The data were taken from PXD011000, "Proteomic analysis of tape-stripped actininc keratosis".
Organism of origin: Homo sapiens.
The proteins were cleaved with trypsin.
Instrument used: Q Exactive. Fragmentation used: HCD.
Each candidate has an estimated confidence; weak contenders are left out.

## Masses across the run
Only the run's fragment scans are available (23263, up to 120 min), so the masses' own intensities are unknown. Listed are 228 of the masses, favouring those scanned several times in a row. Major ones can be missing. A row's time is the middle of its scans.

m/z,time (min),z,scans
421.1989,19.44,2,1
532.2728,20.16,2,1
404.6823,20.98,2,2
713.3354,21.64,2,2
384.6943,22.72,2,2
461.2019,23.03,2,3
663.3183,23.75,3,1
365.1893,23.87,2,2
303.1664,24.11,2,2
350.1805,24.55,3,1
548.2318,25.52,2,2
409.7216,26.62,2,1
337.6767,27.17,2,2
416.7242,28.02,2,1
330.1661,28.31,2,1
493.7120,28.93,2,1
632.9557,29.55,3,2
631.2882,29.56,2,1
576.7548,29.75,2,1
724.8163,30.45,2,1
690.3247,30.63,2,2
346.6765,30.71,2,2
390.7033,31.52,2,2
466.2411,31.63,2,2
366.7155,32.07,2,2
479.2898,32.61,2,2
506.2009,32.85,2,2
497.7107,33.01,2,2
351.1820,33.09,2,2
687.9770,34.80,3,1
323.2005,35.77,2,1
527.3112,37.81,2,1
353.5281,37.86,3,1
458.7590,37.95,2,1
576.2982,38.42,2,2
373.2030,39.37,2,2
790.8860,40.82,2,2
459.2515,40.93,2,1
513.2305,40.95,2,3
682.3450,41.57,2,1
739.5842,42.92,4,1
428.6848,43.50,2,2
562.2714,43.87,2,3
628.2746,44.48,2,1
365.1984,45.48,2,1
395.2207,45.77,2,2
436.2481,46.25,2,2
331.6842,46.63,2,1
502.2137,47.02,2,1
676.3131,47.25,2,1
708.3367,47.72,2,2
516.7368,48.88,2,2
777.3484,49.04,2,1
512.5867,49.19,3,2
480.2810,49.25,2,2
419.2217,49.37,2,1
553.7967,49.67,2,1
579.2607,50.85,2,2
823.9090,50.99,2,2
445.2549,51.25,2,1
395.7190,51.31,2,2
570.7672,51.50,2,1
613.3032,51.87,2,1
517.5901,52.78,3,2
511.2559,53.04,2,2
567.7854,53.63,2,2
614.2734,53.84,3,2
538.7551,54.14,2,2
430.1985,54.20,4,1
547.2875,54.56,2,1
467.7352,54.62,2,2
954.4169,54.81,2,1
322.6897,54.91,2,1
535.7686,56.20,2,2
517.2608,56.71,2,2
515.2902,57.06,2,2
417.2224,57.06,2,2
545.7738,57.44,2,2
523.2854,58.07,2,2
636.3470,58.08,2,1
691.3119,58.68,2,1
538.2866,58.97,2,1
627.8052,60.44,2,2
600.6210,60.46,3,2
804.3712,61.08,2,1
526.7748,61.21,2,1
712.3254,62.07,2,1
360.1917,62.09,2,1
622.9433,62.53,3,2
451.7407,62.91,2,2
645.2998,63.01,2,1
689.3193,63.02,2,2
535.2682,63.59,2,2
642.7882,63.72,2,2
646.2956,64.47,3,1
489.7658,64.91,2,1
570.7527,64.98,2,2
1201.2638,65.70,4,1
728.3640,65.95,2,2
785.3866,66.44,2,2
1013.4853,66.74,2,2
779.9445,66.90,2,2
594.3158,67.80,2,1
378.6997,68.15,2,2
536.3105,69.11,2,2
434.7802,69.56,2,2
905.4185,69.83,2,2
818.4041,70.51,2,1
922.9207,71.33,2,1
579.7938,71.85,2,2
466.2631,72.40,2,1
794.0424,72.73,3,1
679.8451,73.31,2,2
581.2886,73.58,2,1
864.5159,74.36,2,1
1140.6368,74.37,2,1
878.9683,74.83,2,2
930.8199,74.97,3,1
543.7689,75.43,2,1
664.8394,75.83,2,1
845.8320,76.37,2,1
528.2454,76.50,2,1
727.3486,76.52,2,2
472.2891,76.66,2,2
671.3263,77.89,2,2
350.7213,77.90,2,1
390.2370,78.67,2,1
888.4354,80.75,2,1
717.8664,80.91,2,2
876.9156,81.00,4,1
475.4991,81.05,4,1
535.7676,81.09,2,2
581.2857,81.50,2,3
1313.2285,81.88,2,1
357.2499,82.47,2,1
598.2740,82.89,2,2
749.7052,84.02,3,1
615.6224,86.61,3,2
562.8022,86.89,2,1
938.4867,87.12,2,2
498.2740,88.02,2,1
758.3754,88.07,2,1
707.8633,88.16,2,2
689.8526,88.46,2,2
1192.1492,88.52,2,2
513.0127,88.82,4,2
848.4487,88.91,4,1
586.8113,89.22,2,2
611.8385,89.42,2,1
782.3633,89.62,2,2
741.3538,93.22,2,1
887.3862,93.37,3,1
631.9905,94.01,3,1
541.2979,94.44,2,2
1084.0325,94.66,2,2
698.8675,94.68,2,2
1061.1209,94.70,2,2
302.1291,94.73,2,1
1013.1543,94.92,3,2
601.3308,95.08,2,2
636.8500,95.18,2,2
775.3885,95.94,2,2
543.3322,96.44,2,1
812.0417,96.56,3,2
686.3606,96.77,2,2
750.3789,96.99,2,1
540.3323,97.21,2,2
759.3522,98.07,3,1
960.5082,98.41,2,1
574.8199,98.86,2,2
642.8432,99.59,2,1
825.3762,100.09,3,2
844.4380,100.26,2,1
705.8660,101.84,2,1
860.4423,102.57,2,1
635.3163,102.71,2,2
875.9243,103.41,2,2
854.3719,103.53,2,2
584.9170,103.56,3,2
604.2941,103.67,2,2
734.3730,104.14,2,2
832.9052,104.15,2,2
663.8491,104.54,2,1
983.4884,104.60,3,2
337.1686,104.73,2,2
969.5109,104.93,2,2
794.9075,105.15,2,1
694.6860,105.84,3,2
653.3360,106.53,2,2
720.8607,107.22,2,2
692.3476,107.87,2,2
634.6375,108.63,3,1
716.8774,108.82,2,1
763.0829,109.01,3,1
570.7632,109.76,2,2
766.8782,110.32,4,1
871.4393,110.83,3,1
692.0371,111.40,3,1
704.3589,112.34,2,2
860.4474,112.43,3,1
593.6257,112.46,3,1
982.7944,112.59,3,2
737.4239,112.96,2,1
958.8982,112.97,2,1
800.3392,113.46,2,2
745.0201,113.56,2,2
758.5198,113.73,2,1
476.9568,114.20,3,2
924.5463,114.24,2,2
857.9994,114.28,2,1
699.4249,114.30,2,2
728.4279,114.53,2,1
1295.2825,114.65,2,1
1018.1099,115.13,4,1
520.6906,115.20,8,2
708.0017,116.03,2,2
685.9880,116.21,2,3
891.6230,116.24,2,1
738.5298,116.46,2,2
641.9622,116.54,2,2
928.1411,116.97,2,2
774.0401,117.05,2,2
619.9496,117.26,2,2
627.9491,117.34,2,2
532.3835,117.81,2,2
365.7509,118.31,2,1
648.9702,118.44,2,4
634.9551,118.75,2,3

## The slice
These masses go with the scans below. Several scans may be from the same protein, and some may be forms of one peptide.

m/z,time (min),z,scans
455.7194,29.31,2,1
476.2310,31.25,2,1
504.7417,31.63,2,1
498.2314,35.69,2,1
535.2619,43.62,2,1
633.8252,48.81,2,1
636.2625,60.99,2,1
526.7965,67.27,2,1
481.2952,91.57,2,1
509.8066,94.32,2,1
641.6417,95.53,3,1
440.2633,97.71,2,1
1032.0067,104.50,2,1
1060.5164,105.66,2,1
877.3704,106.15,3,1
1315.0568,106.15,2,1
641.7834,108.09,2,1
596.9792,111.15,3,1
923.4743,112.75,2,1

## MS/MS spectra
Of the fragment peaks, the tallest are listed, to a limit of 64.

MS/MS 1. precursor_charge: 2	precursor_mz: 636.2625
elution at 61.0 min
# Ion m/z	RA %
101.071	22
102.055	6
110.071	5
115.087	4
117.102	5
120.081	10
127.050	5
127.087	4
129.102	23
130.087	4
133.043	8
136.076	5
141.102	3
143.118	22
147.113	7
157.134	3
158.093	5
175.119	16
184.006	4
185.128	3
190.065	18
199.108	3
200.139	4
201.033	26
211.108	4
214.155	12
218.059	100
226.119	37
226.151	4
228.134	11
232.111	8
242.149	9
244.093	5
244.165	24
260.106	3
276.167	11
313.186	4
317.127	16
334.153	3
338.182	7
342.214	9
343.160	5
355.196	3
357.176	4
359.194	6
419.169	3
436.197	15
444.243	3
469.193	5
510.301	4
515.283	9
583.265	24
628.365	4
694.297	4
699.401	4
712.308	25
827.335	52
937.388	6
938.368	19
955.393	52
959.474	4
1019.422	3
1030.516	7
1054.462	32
Annotation: Q immonium (101.071), E immonium (102.055), F immonium (120.081), C(cam) immonium (133.043), y1-NH3 (158.093), y1 (175.119), a2 (190.065), int VQ-CO (200.139), b2 (218.059), int VQ (228.134), int C[Carbamidomethyl]V-CO (232.111), int QD (244.093), int C[Carbamidomethyl]V (260.106), y2 (276.167), b3 (317.127), int VQD (343.160), y3-NH3 (419.169), y3 (436.197), y7-H2O++ (469.193), y4 (583.265), y5-H2O (694.297), y5 (712.308), y6 (827.335), y7-H2O (937.388), y7-NH3 (938.368), y7 (955.393), y8 (1054.462)
Peptide candidates: {"GC[Carbamidomethyl]VQDEFC[Carbamidomethyl]TR": 0.99}

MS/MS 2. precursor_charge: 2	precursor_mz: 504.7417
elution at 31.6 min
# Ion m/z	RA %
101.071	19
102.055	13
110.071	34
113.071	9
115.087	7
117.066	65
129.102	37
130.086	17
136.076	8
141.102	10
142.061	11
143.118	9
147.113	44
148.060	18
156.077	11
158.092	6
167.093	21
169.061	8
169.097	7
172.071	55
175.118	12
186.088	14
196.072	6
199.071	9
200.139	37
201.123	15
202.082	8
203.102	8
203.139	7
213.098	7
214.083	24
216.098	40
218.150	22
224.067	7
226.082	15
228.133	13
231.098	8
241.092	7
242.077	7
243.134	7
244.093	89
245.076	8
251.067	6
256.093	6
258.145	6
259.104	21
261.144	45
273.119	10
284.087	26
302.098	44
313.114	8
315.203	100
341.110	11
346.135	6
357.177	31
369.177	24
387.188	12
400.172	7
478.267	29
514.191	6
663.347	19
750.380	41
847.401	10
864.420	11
Annotation: Q immonium (101.071), a1 (117.066), y1-H2O (129.102), y1-NH3 (130.086), Y immonium (136.076), y1 (147.113), y2-H2O (200.139), y2-NH3 (201.123), y2 (218.150), b2-H2O (241.092), b2-NH3 (242.077), b2 (259.104), int SGQ (273.119), y3 (315.203), b3 (346.135), y4 (478.267), b5-NH3 (514.191), y6 (663.347), y7 (750.380), y8-NH3 (847.401), y8 (864.420)
Peptide candidates: {"[Carbamidomethyl]-SNSGQYPAK": 0.85}

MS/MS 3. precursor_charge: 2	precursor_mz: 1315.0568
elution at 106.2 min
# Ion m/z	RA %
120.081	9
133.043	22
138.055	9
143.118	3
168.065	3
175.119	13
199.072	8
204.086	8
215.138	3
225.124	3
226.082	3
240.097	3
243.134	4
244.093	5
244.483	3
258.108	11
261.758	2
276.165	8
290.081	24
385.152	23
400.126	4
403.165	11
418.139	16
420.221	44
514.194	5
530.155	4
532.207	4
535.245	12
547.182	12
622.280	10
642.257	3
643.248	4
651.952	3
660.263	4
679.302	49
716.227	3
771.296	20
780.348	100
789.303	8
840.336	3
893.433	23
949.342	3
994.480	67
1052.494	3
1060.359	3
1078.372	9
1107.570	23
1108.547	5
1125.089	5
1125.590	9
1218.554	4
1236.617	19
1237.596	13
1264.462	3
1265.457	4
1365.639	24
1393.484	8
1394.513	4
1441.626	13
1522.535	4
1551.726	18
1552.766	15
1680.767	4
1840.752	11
Annotation: C(cam) immonium (133.043), y1 (175.119), a2 (215.138), b2-H2O (225.124), int EQ-H2O (240.097), b2 (243.134), int EQ (258.108), y2 (276.165), int C[Carbamidomethyl]E (290.081), b3-H2O (385.152), int C[Carbamidomethyl]EQ-H2O (400.126), b3 (403.165), int C[Carbamidomethyl]EQ (418.139), y4 (420.221), b4-H2O (514.194), b4 (532.207), y5 (535.245), int C[Carbamidomethyl]EQE (547.182), y6 (622.280), b5-H2O (642.257), b5-NH3 (643.248), b5 (660.263), y7 (679.302), b6-H2O (771.296), y8 (780.348), b6 (789.303), y9 (893.433), b7 (949.342), y10 (994.480), b8-H2O (1060.359), b8 (1078.372), y11 (1107.570), y12 (1236.617), b9 (1264.462), b9 iso1 (1265.457), y13 (1365.639), b10 (1393.484), b11 (1522.535), y14 (1551.726), y15 (1680.767)
Peptide candidates: {"ELC[Carbamidomethyl]EQEC[Carbamidomethyl]EWEEITITGSDGSTR": 0.99}

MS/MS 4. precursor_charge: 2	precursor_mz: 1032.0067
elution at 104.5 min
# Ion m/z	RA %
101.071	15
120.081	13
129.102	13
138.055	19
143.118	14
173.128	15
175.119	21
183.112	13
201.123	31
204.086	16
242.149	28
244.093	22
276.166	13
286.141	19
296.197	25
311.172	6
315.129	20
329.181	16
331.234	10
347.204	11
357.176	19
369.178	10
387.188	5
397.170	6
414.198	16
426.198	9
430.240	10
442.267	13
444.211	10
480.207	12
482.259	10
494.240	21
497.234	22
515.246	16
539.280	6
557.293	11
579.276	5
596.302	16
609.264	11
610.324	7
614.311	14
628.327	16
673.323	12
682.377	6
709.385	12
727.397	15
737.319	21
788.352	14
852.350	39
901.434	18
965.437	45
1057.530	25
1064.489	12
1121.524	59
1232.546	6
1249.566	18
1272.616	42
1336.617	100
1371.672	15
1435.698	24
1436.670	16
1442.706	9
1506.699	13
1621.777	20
Annotation: Q immonium (101.071), a2 (173.128), y1 (175.119), b2-H2O (183.112), b2 (201.123), int LQ (242.149), int QD (244.093), y2 (276.166), int DAV (286.141), b3-H2O (296.197), int SLQ-H2O (311.172), int QDA (315.129), int SLQ (329.181), y3 (347.204), int LQD (357.176), int QDAV (414.198), y4-CH4SO (430.240), b4 (442.267), int SLQD (444.211), y4 (494.240), b5-H2O (539.280), b5 (557.293), y5 (609.264), b6-H2O (610.324), b6 (628.327), y6-CH4SO (673.323), b7-H2O (709.385), b7 (727.397), y6 (737.319), y7-CH4SO (788.352), y7 (852.350), y8-CH4SO (901.434), y8 (965.437), y10-CH4SO (1057.530), y9 (1064.489), y10 (1121.524), y11-NH3 (1232.546), y11 (1249.566), y12-CH4SO (1272.616), y12 (1336.617), y13 (1435.698), y14 (1506.699)
Peptide candidates: {"LSLQDAVSQGVIDQDM[Oxidation]ATR": 0.99}

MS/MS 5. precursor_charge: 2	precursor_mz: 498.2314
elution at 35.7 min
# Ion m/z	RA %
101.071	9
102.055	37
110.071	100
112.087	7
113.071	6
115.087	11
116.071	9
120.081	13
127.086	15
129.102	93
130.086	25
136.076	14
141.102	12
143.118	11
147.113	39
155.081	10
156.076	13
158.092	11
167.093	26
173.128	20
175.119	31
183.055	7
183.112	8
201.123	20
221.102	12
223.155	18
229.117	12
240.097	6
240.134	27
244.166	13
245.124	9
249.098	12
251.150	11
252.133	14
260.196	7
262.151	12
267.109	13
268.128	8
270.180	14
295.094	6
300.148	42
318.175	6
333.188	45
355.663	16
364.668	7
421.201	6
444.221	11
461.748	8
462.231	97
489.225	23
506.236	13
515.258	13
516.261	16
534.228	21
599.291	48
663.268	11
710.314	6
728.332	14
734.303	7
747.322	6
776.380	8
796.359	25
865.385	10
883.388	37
Annotation: Q immonium (101.071), E immonium (102.055), H immonium (110.071), R-NH3 immonium (112.087), y1-NH3 (158.092), y1 (175.119), int VE-CO (201.123), int VE (229.117), a3 (240.134), y2-NH3 (245.124), int EH-H2O (249.098), y2 (262.151), int EH (267.109), b3 (268.128), y5++ (300.148), y3 (333.188), y6-H2O++ (355.663), y6++ (364.668), y4-H2O (444.221), y4 (462.231), parent-H2O++ (489.225), a5 (506.236), b5 (534.228), y5 (599.291), b6 (663.268), y6-H2O (710.314), y6 (728.332), b7 (734.303)
Peptide candidates: {"[Gln->pyro-Glu]-QGVEHEASR": 0.99}

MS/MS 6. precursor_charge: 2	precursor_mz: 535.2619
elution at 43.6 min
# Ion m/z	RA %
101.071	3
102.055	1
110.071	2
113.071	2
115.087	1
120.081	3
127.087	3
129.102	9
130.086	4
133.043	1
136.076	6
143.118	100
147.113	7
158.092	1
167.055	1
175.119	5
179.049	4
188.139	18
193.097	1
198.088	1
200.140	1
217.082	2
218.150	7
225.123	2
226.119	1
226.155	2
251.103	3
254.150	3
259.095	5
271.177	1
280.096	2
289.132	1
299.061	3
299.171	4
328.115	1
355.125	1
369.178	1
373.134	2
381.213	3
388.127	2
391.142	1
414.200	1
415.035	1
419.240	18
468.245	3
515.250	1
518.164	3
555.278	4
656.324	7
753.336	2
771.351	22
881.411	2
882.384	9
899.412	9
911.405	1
Annotation: Q immonium (101.071), y1-H2O (129.102), y1-NH3 (130.086), Y immonium (136.076), a1 (143.118), y1 (147.113), y2-H2O (200.140), int DT (217.082), y2 (218.150), int SY (251.103), a2 (271.177), b2 (299.171), y3 (381.213), b3 (414.200), y4 (468.245), b4 (515.250), y5 (555.278), y6 (656.324), y7-H2O (753.336), y7 (771.351), y8-NH3 (882.384), y8 (899.412)
Peptide candidates: {"[Carbamidomethyl]-LQDTSSYAK": 0.90}

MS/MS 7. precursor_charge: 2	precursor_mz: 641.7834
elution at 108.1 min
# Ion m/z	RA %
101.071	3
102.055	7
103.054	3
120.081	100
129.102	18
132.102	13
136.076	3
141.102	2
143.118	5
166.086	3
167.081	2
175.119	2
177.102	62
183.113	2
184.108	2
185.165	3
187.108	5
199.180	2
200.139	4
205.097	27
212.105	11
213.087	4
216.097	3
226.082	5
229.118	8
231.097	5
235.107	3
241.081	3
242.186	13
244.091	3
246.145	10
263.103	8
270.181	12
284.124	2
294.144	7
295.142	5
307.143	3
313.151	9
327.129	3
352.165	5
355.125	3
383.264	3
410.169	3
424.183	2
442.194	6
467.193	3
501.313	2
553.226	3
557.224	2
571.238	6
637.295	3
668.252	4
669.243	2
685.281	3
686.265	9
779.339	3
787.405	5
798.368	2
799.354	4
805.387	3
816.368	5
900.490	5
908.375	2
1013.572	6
Annotation: E immonium (102.055), F immonium (120.081), y1 (132.102), a2 (177.102), b2 (205.097), int DP (213.087), int NT (216.097), int EN-H2O (226.082), y2-NH3 (229.118), int TE (231.097), int FD-CO (235.107), int EN (244.091), y2 (246.145), int FD (263.103), int FF (295.142), int PNT (313.151), int DPN (327.129), b3 (352.165), int FFD (410.169), int PNTE (442.194), b4 (467.193), int PNTEE (571.238), int PNTEEN (685.281), b7 (779.339), y7-H2O (798.368), y7-NH3 (799.354), y7 (816.368), b8 (908.375)
Peptide candidates: {"GFFDPNTEENL": 0.99}

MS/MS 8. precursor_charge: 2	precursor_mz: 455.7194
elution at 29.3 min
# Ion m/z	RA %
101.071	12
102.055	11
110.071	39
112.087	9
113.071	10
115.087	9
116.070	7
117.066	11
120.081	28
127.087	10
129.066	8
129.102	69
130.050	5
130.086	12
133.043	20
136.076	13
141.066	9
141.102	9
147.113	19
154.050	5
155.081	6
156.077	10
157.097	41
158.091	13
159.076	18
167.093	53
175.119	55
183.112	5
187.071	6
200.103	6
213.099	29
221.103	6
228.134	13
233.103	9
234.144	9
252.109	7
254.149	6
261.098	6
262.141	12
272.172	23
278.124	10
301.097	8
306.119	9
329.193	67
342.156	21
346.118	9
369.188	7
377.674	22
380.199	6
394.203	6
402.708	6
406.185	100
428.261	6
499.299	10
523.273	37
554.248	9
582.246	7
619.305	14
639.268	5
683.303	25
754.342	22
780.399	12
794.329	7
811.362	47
Annotation: int GA-CO (101.071), H immonium (110.071), R-NH3 immonium (112.087), int GP-CO (127.087), int GA (129.066), a2 (129.102), C(cam) immonium (133.043), int GP (155.081), b2 (157.097), y1-NH3 (158.091), y1 (175.119), b3 (228.134), int H[Carbamidomethyl]G (252.109), y4++ (262.141), y2 (272.172), y3 (329.193), y5++ (342.156), y6++ (377.674), y7++ (406.185), y4 (523.273), a5 (554.248), b5 (582.246), b6 (639.268), y5 (683.303), y6 (754.342), y7-NH3 (794.329), y7 (811.362)
Peptide candidates: {"VGAC[Carbamidomethyl]H[Carbamidomethyl]GPR": 0.90}

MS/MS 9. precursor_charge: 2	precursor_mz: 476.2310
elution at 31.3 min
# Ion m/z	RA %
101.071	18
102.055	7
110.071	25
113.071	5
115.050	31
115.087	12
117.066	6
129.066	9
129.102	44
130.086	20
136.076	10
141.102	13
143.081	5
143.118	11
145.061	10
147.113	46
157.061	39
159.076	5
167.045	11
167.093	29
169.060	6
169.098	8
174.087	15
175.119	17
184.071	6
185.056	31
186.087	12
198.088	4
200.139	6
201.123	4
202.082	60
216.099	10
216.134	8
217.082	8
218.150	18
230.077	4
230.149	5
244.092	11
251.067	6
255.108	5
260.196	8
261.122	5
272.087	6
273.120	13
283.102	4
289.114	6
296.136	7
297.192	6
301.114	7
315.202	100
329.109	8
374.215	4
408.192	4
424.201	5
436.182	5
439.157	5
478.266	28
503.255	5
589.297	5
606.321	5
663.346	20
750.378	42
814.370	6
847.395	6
Against scan 2, this peptide measures about 57.02 Da lighter. The peaks in common include scan 2's y1, y2, y3, y4, y6 and y7. Moved by the same mass: scan 2's b2 to 202.082, b3 to 289.114.
Annotation: Q immonium (101.071), int SG-CO (117.066), y1-H2O (129.102), y1-NH3 (130.086), Y immonium (136.076), int PA-CO (141.102), int SG (145.061), y1 (147.113), int PA (169.098), a2 (174.087), b2-H2O (184.071), b2-NH3 (185.056), int GQ (186.087), y2-H2O (200.139), y2-NH3 (201.123), b2 (202.082), y2 (218.150), int SGQ-H2O (255.108), a3 (261.122), b3-NH3 (272.087), int SGQ (273.120), b3 (289.114), y3-H2O (297.192), y3 (315.202), b4-NH3 (329.109), y8-NH3++ (424.201), int SGQY (436.182), y4 (478.266), y5-NH3 (589.297), y5 (606.321), y6 (663.346), y7 (750.378), y8-NH3 (847.395)
Peptide candidates: {"SNSGQYPAK": 0.99}

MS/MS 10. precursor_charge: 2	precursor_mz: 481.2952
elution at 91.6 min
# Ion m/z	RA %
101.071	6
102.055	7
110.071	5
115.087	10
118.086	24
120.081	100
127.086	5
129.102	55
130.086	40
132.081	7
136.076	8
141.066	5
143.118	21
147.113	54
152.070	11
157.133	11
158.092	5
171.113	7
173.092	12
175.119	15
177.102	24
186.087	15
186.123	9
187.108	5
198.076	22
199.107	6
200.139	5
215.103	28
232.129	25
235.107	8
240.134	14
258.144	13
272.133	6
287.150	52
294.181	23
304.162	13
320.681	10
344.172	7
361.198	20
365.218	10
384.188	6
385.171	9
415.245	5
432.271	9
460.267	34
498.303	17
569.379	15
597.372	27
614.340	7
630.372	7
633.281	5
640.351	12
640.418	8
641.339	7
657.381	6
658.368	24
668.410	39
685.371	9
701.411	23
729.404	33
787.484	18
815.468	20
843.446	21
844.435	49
Annotation: F immonium (120.081), y1-H2O (129.102), y1-NH3 (130.086), y1 (147.113), b2 (272.133), y2 (294.181), y3 (365.218), b4 (498.303), a5 (569.379), b5 (597.372), a6 (640.418), b6 (668.410)
Peptide candidates: {"RDILVAFK": 0.98}

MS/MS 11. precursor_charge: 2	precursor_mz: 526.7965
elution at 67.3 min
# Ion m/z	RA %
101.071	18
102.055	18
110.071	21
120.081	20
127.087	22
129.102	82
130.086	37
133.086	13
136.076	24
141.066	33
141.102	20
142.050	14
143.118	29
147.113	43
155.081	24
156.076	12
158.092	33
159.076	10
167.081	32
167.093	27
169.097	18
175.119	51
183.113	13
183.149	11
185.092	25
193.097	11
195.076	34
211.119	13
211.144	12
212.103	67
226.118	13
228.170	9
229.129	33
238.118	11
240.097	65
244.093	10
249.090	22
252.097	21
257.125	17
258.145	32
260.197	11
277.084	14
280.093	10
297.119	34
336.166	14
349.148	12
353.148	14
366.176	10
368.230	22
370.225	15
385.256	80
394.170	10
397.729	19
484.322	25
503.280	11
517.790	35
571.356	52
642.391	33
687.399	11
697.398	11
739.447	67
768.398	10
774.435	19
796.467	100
Annotation: Q immonium (101.071), int GP-CO (127.087), int AS-H2O (141.066), int PA-CO (141.102), int GP (155.081), a1 (158.092), int AS (159.076), int PA (169.097), y1 (175.119), int PL-CO (183.149), int PL (211.144), int AGP (226.118), a2 (229.129), b2-NH3 (240.097), b2 (257.125), int ASV (258.145), b3-NH3 (297.119), y3-NH3 (368.230), y7++ (370.225), y3 (385.256), b4-NH3 (394.170), y4 (484.322), parent-H2O++ (517.790), y5 (571.356), y6 (642.391), y7 (739.447), y8 (796.467)
Peptide candidates: {"[Carbamidomethyl]-QAGPASVPLR": 0.40}

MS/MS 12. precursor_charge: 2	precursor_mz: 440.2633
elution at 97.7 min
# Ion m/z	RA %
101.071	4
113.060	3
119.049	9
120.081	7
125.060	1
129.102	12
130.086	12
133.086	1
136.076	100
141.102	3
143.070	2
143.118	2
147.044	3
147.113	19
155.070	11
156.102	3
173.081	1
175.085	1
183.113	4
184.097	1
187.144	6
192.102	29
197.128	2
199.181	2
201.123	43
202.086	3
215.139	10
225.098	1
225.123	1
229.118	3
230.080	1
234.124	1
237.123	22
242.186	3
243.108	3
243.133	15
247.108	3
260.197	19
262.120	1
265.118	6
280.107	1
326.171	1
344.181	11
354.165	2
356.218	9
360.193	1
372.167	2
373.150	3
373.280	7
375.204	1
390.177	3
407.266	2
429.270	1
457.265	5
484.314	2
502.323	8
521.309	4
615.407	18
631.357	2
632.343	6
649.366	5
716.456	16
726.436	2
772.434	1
Annotation: y1-H2O (129.102), y1-NH3 (130.086), Y immonium (136.076), y1 (147.113), int TI-CO (187.144), int TI-H2O (197.128), int TI (215.139), int IE-H2O (225.123), a2 (237.123), y2-H2O (242.186), int IE (243.133), b2-H2O (247.108), y2 (260.197), b2 (265.118), int TIE-H2O (326.171), int TIE (344.181), int IEI (356.218), b3-H2O (360.193), y3 (373.280), int TIEI (457.265), y4-H2O (484.314), y4 (502.323), y5 (615.407), y6 (716.456)
Peptide candidates: {"YTIEILK": 0.99}

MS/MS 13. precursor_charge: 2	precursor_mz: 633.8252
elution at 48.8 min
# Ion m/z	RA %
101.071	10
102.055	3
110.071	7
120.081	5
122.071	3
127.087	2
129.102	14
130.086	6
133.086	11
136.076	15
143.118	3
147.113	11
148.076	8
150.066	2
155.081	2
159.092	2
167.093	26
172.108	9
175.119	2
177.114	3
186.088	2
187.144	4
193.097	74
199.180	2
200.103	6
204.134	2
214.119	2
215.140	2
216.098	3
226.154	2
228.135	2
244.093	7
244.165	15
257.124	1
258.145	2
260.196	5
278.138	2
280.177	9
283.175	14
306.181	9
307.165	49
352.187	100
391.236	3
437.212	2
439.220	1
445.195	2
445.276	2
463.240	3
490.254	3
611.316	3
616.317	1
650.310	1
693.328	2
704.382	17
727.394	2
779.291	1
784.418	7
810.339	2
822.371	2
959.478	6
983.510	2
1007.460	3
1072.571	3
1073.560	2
Annotation: Q immonium (101.071), E immonium (102.055), H immonium (110.071), y1-H2O (129.102), y1-NH3 (130.086), y1 (147.113), a1 (167.093), y2 (260.196), a2 (280.177), b3 (437.212), y4 (445.276), b5 (693.328), b6 (822.371), y8 (959.478), b8 (1007.460), y9 (1072.571)
Peptide candidates: {"[Carbamidomethyl]-HLEQQEGQLK": 0.65, "H[Carbamidomethyl]LEQQEGQLK": 0.10}

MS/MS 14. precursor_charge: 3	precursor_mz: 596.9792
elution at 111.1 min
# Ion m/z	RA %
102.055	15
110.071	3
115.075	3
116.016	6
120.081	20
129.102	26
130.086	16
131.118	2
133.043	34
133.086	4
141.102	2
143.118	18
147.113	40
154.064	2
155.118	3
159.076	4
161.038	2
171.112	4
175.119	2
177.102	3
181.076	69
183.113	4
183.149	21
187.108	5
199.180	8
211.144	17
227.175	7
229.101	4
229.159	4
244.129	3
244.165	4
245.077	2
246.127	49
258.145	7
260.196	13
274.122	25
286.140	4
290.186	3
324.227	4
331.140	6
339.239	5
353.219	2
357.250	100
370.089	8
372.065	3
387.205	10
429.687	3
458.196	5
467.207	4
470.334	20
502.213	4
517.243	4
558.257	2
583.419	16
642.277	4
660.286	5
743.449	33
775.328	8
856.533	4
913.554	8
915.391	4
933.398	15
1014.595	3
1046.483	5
Annotation: E immonium (102.055), y1-H2O (129.102), y1-NH3 (130.086), a1 (133.043), int GL-CO (143.118), y1 (147.113), int TG (159.076), int GL (171.112), int LP-CO (183.149), int LL-CO (199.180), int LP (211.144), int LL (227.175), int KD (244.129), int DE (245.077), a2 (246.127), y2 (260.196), b2 (274.122), int LLP (324.227), y3-H2O (339.239), y3 (357.250), int LC[Carbamidomethyl]L (387.205), b7-H2O++ (429.687), b8-H2O++ (458.196), b8++ (467.207), y4 (470.334), int KDEE (502.213), b4 (517.243), y5 (583.419), y6 (743.449), b6 (775.328), y7 (856.533), y8 (913.554), b8-H2O (915.391), b8 (933.398), y9 (1014.595), b9 (1046.483)
Peptide candidates: {"C[Carbamidomethyl]IKDEETGLC[Carbamidomethyl]LLPLK": 0.99}

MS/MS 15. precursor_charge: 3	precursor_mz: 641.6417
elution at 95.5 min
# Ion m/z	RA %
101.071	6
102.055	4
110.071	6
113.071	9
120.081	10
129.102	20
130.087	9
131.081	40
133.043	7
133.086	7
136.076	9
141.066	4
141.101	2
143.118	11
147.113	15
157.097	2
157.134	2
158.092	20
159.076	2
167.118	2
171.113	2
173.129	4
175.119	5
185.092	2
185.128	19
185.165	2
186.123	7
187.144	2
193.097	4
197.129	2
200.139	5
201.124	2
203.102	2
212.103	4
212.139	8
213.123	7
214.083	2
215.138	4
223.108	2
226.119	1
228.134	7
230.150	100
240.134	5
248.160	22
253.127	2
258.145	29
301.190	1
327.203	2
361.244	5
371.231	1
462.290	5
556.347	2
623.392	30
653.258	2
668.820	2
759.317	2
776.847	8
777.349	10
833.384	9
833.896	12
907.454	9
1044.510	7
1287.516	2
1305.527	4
Annotation: H immonium (110.071), F immonium (120.081), y1-H2O (129.102), y1-NH3 (130.087), a1 (131.081), C(cam) immonium (133.043), int IG-CO (143.118), y1 (147.113), b1 (159.076), int IG (171.113), int LT-CO (187.144), int LT-H2O (197.129), int LT (215.138), a2 (230.150), b2-H2O (240.134), y2 (248.160), b2 (258.145), y3 (361.244), b3 (371.231), y4 (462.290), y14++ (776.847), y14++ iso1 (777.349), y15++ (833.384), y8 (907.454), y9 (1044.510)
Peptide candidates: {"[Carbamidomethyl]-TVIGC[Carbamidomethyl]SGFHGDC[Carbamidomethyl]LTLTK": 0.90}

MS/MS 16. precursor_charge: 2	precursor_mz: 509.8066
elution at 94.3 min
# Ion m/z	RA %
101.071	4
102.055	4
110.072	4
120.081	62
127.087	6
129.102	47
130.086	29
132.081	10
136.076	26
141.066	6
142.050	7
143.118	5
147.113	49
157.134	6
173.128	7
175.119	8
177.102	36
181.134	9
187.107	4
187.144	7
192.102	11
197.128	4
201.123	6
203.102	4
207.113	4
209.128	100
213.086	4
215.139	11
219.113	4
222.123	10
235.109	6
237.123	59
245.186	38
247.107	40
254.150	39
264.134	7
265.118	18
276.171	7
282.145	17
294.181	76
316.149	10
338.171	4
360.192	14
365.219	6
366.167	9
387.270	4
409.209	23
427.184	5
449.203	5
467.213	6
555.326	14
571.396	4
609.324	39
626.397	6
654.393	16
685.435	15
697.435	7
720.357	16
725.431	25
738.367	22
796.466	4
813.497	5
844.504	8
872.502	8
Annotation: F immonium (120.081), y1-H2O (129.102), y1-NH3 (130.086), y1 (147.113), y2-H2O (276.171), y2 (294.181), y3 (365.219), b4 (555.326), a5 (626.397), b5 (654.393), a6 (697.435), b6 (725.431), a7 (844.504), b7 (872.502)
Peptide candidates: {"[Carbamidomethyl]-RDILVAFK": 0.30, "RD[Carbamidomethyl]ILVAFK": 0.10}

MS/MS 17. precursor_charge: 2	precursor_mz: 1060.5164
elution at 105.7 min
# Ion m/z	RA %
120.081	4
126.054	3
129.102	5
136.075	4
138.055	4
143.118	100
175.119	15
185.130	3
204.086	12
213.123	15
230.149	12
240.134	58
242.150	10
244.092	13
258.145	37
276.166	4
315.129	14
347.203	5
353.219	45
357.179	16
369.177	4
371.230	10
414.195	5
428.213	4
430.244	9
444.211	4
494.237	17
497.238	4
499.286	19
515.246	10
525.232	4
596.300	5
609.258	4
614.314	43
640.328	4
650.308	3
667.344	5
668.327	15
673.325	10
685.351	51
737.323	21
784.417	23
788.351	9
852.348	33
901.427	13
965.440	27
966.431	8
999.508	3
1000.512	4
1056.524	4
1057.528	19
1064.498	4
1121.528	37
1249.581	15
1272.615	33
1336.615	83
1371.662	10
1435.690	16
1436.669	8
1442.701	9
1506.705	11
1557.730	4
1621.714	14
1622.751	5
Against scan 4, the neutral mass is about 57.02 Da heavier. Recurring here: that scan's y7, y8, y9, y10, y11, y12, y13 and y14. Moved by the same mass: that scan's b2 to 258.145, b4 to 499.286, b5 to 614.314, b6 to 685.351, b7 to 784.417.
Annotation: a1 (143.118), y1 (175.119), a2 (230.149), b2-H2O (240.134), int LQ (242.150), int QD (244.092), b2 (258.145), y2 (276.166), int QDA (315.129), y3 (347.203), b3-H2O (353.219), b3 (371.230), int QDAV (414.195), int LQDA (428.213), int SLQD (444.211), y4 (494.237), b4 (499.286), b5-H2O (596.300), y5 (609.258), b5 (614.314), b6-H2O (667.344), b6-NH3 (668.327), y6-CH4SO (673.325), b6 (685.351), y6 (737.323), b7 (784.417), y7-CH4SO (788.351), y7 (852.348), y8 (965.440), b9 (999.508), b10 (1056.524), y10-CH4SO (1057.528), y9 (1064.498), y10 (1121.528), y11 (1249.581), y12-CH4SO (1272.615), y12 (1336.615), y13 (1435.690), y14 (1506.705)
Peptide candidates: {"[Carbamidomethyl]-LSLQDAVSQGVIDQDM[Oxidation]ATR": 0.70}

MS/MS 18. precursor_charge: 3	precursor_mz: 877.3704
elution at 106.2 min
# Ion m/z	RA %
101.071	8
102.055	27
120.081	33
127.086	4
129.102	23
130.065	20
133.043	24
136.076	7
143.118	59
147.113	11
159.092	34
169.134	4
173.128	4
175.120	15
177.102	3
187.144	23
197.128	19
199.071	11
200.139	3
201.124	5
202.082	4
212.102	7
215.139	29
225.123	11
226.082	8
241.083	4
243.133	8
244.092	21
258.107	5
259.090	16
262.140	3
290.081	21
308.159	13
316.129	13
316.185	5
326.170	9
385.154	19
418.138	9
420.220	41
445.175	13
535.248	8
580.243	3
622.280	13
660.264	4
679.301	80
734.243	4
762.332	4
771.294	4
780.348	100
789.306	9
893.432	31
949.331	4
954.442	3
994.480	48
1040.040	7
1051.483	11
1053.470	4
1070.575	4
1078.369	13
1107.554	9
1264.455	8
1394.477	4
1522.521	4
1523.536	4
Annotation: Q immonium (101.071), a1 (102.055), C(cam) immonium (133.043), W immonium (159.092), y1 (175.120), a2 (215.139), b2-H2O (225.123), int EE-H2O (241.083), b2 (243.133), int EQ (258.107), int EE (259.090), int C[Carbamidomethyl]E (290.081), int EW (316.129), int TIT (316.185), b3-H2O (385.154), int C[Carbamidomethyl]EQ (418.138), y4 (420.220), int EWE (445.175), y5 (535.248), y6 (622.280), b5 (660.264), y7 (679.301), y8-H2O (762.332), b6-H2O (771.294), y8 (780.348), b6 (789.306), y9 (893.432), b7 (949.331), y10 (994.480), b8 (1078.369), y11 (1107.554), b9 (1264.455), b11 (1522.521), b11 iso1 (1523.536)
Peptide candidates: {"ELC[Carbamidomethyl]EQEC[Carbamidomethyl]EWEEITITGSDGSTR picked at isotope +1": 0.99}

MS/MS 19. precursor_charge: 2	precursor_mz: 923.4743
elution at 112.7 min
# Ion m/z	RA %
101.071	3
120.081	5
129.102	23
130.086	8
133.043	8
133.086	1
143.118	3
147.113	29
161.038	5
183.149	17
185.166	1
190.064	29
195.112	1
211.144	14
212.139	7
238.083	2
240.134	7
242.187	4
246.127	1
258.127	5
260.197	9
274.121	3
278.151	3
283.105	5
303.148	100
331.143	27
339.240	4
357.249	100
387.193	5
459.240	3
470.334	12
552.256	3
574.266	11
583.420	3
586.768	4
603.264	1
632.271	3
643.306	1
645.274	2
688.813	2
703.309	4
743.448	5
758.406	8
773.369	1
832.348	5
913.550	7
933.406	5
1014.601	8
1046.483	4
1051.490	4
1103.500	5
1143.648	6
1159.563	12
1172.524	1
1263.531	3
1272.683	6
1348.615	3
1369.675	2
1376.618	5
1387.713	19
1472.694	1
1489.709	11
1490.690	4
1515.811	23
Annotation: y1-H2O (129.102), y1-NH3 (130.086), C(cam) immonium (133.043), y1 (147.113), int LP-CO (183.149), a1 (190.064), int LP (211.144), y2-H2O (242.187), int LC[Carbamidomethyl]-CO (246.127), y2 (260.197), int LC[Carbamidomethyl] (274.121), a2 (303.148), b2 (331.143), y3-H2O (339.240), y3 (357.249), b3 (459.240), y4 (470.334), b9++ (552.256), b4 (574.266), y5 (583.420), b10++ (632.271), b11++ (688.813), b5 (703.309), y6 (743.448), y13++ (758.406), b6 (832.348), y8 (913.550), b7 (933.406), y9 (1014.601), b9 (1103.500), y10 (1143.648), b10 (1263.531), y11 (1272.683), a11 (1348.615), b11 (1376.618), y12 (1387.713), b12 (1489.709), y13 (1515.811)
Peptide candidates: {"[Carbamidomethyl]-C[Carbamidomethyl]IKDEETGLC[Carbamidomethyl]LLPLK": 0.30}

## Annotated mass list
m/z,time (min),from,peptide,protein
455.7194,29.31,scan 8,VGAC[Carbamidomethyl]H[Carbamidomethyl]GPR,PSAPL1
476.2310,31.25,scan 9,SNSGQYPAK,LYPD3
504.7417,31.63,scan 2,[Carbamidomethyl]-SNSGQYPAK,LYPD3
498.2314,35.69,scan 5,[Gln->pyro-Glu]-QGVEHEASR,LYPD3
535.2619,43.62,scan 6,[Carbamidomethyl]-LQDTSSYAK,DSP
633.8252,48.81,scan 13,[Carbamidomethyl]-HLEQQEGQLK (uncertain),"IVL, if the peptide is right"
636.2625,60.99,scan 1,GC[Carbamidomethyl]VQDEFC[Carbamidomethyl]TR,LYPD3
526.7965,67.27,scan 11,[Carbamidomethyl]-QAGPASVPLR (only a guess),"PDIA3, if the peptide is right"
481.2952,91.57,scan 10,RDILVAFK,PSAPL1
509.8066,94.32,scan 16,[Carbamidomethyl]-RDILVAFK (only a guess),"PSAPL1, if the peptide is right"
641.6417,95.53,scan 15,[Carbamidomethyl]-TVIGC[Carbamidomethyl]SGFHGDC[Carbamidomethyl]LTLTK,PSMB1
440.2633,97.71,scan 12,YTIEILK,PIP
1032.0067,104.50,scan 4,LSLQDAVSQGVIDQDM[Oxidation]ATR,DSP
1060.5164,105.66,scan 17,[Carbamidomethyl]-LSLQDAVSQGVIDQDM[Oxidation]ATR (uncertain),"DSP, if the peptide is right"
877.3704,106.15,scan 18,ELC[Carbamidomethyl]EQEC[Carbamidomethyl]EWEEITITGSDGSTR picked at isotope +1,DSP
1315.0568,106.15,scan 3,ELC[Carbamidomethyl]EQEC[Carbamidomethyl]EWEEITITGSDGSTR,DSP
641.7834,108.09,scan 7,GFFDPNTEENL,DSP (or a close relative)
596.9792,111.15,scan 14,C[Carbamidomethyl]IKDEETGLC[Carbamidomethyl]LLPLK,DSP
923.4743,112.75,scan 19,[Carbamidomethyl]-C[Carbamidomethyl]IKDEETGLC[Carbamidomethyl]LLPLK (only a guess),"DSP, if the peptide is right"

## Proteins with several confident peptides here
- Scans 1, 2, 5 and 9: 3 peptides of Ly6/PLAUR domain-containing protein 3 (LYPD3, O95274). These scans cover residues 192-201, 282-290 and 307-315 of its 346 residues.
- Scans 3, 4, 6, 7, 14 and 18: 5 peptides of Desmoplakin (DSP, P15924). These scans cover residues 2414-2424, 2433-2447, 2495-2516, 2669-2687 and 2764-2772 of its 2871 residues. 1 of the peptides could also come from a close relative. Scans 17 and 19 may belong here too.
- Scans 8 and 10: 2 peptides of Proactivator polypeptide-like 1 (PSAPL1, Q6NUJ1). These scans cover residues 417-424 and 466-473 of its 521 residues. Scan 16 may belong here too.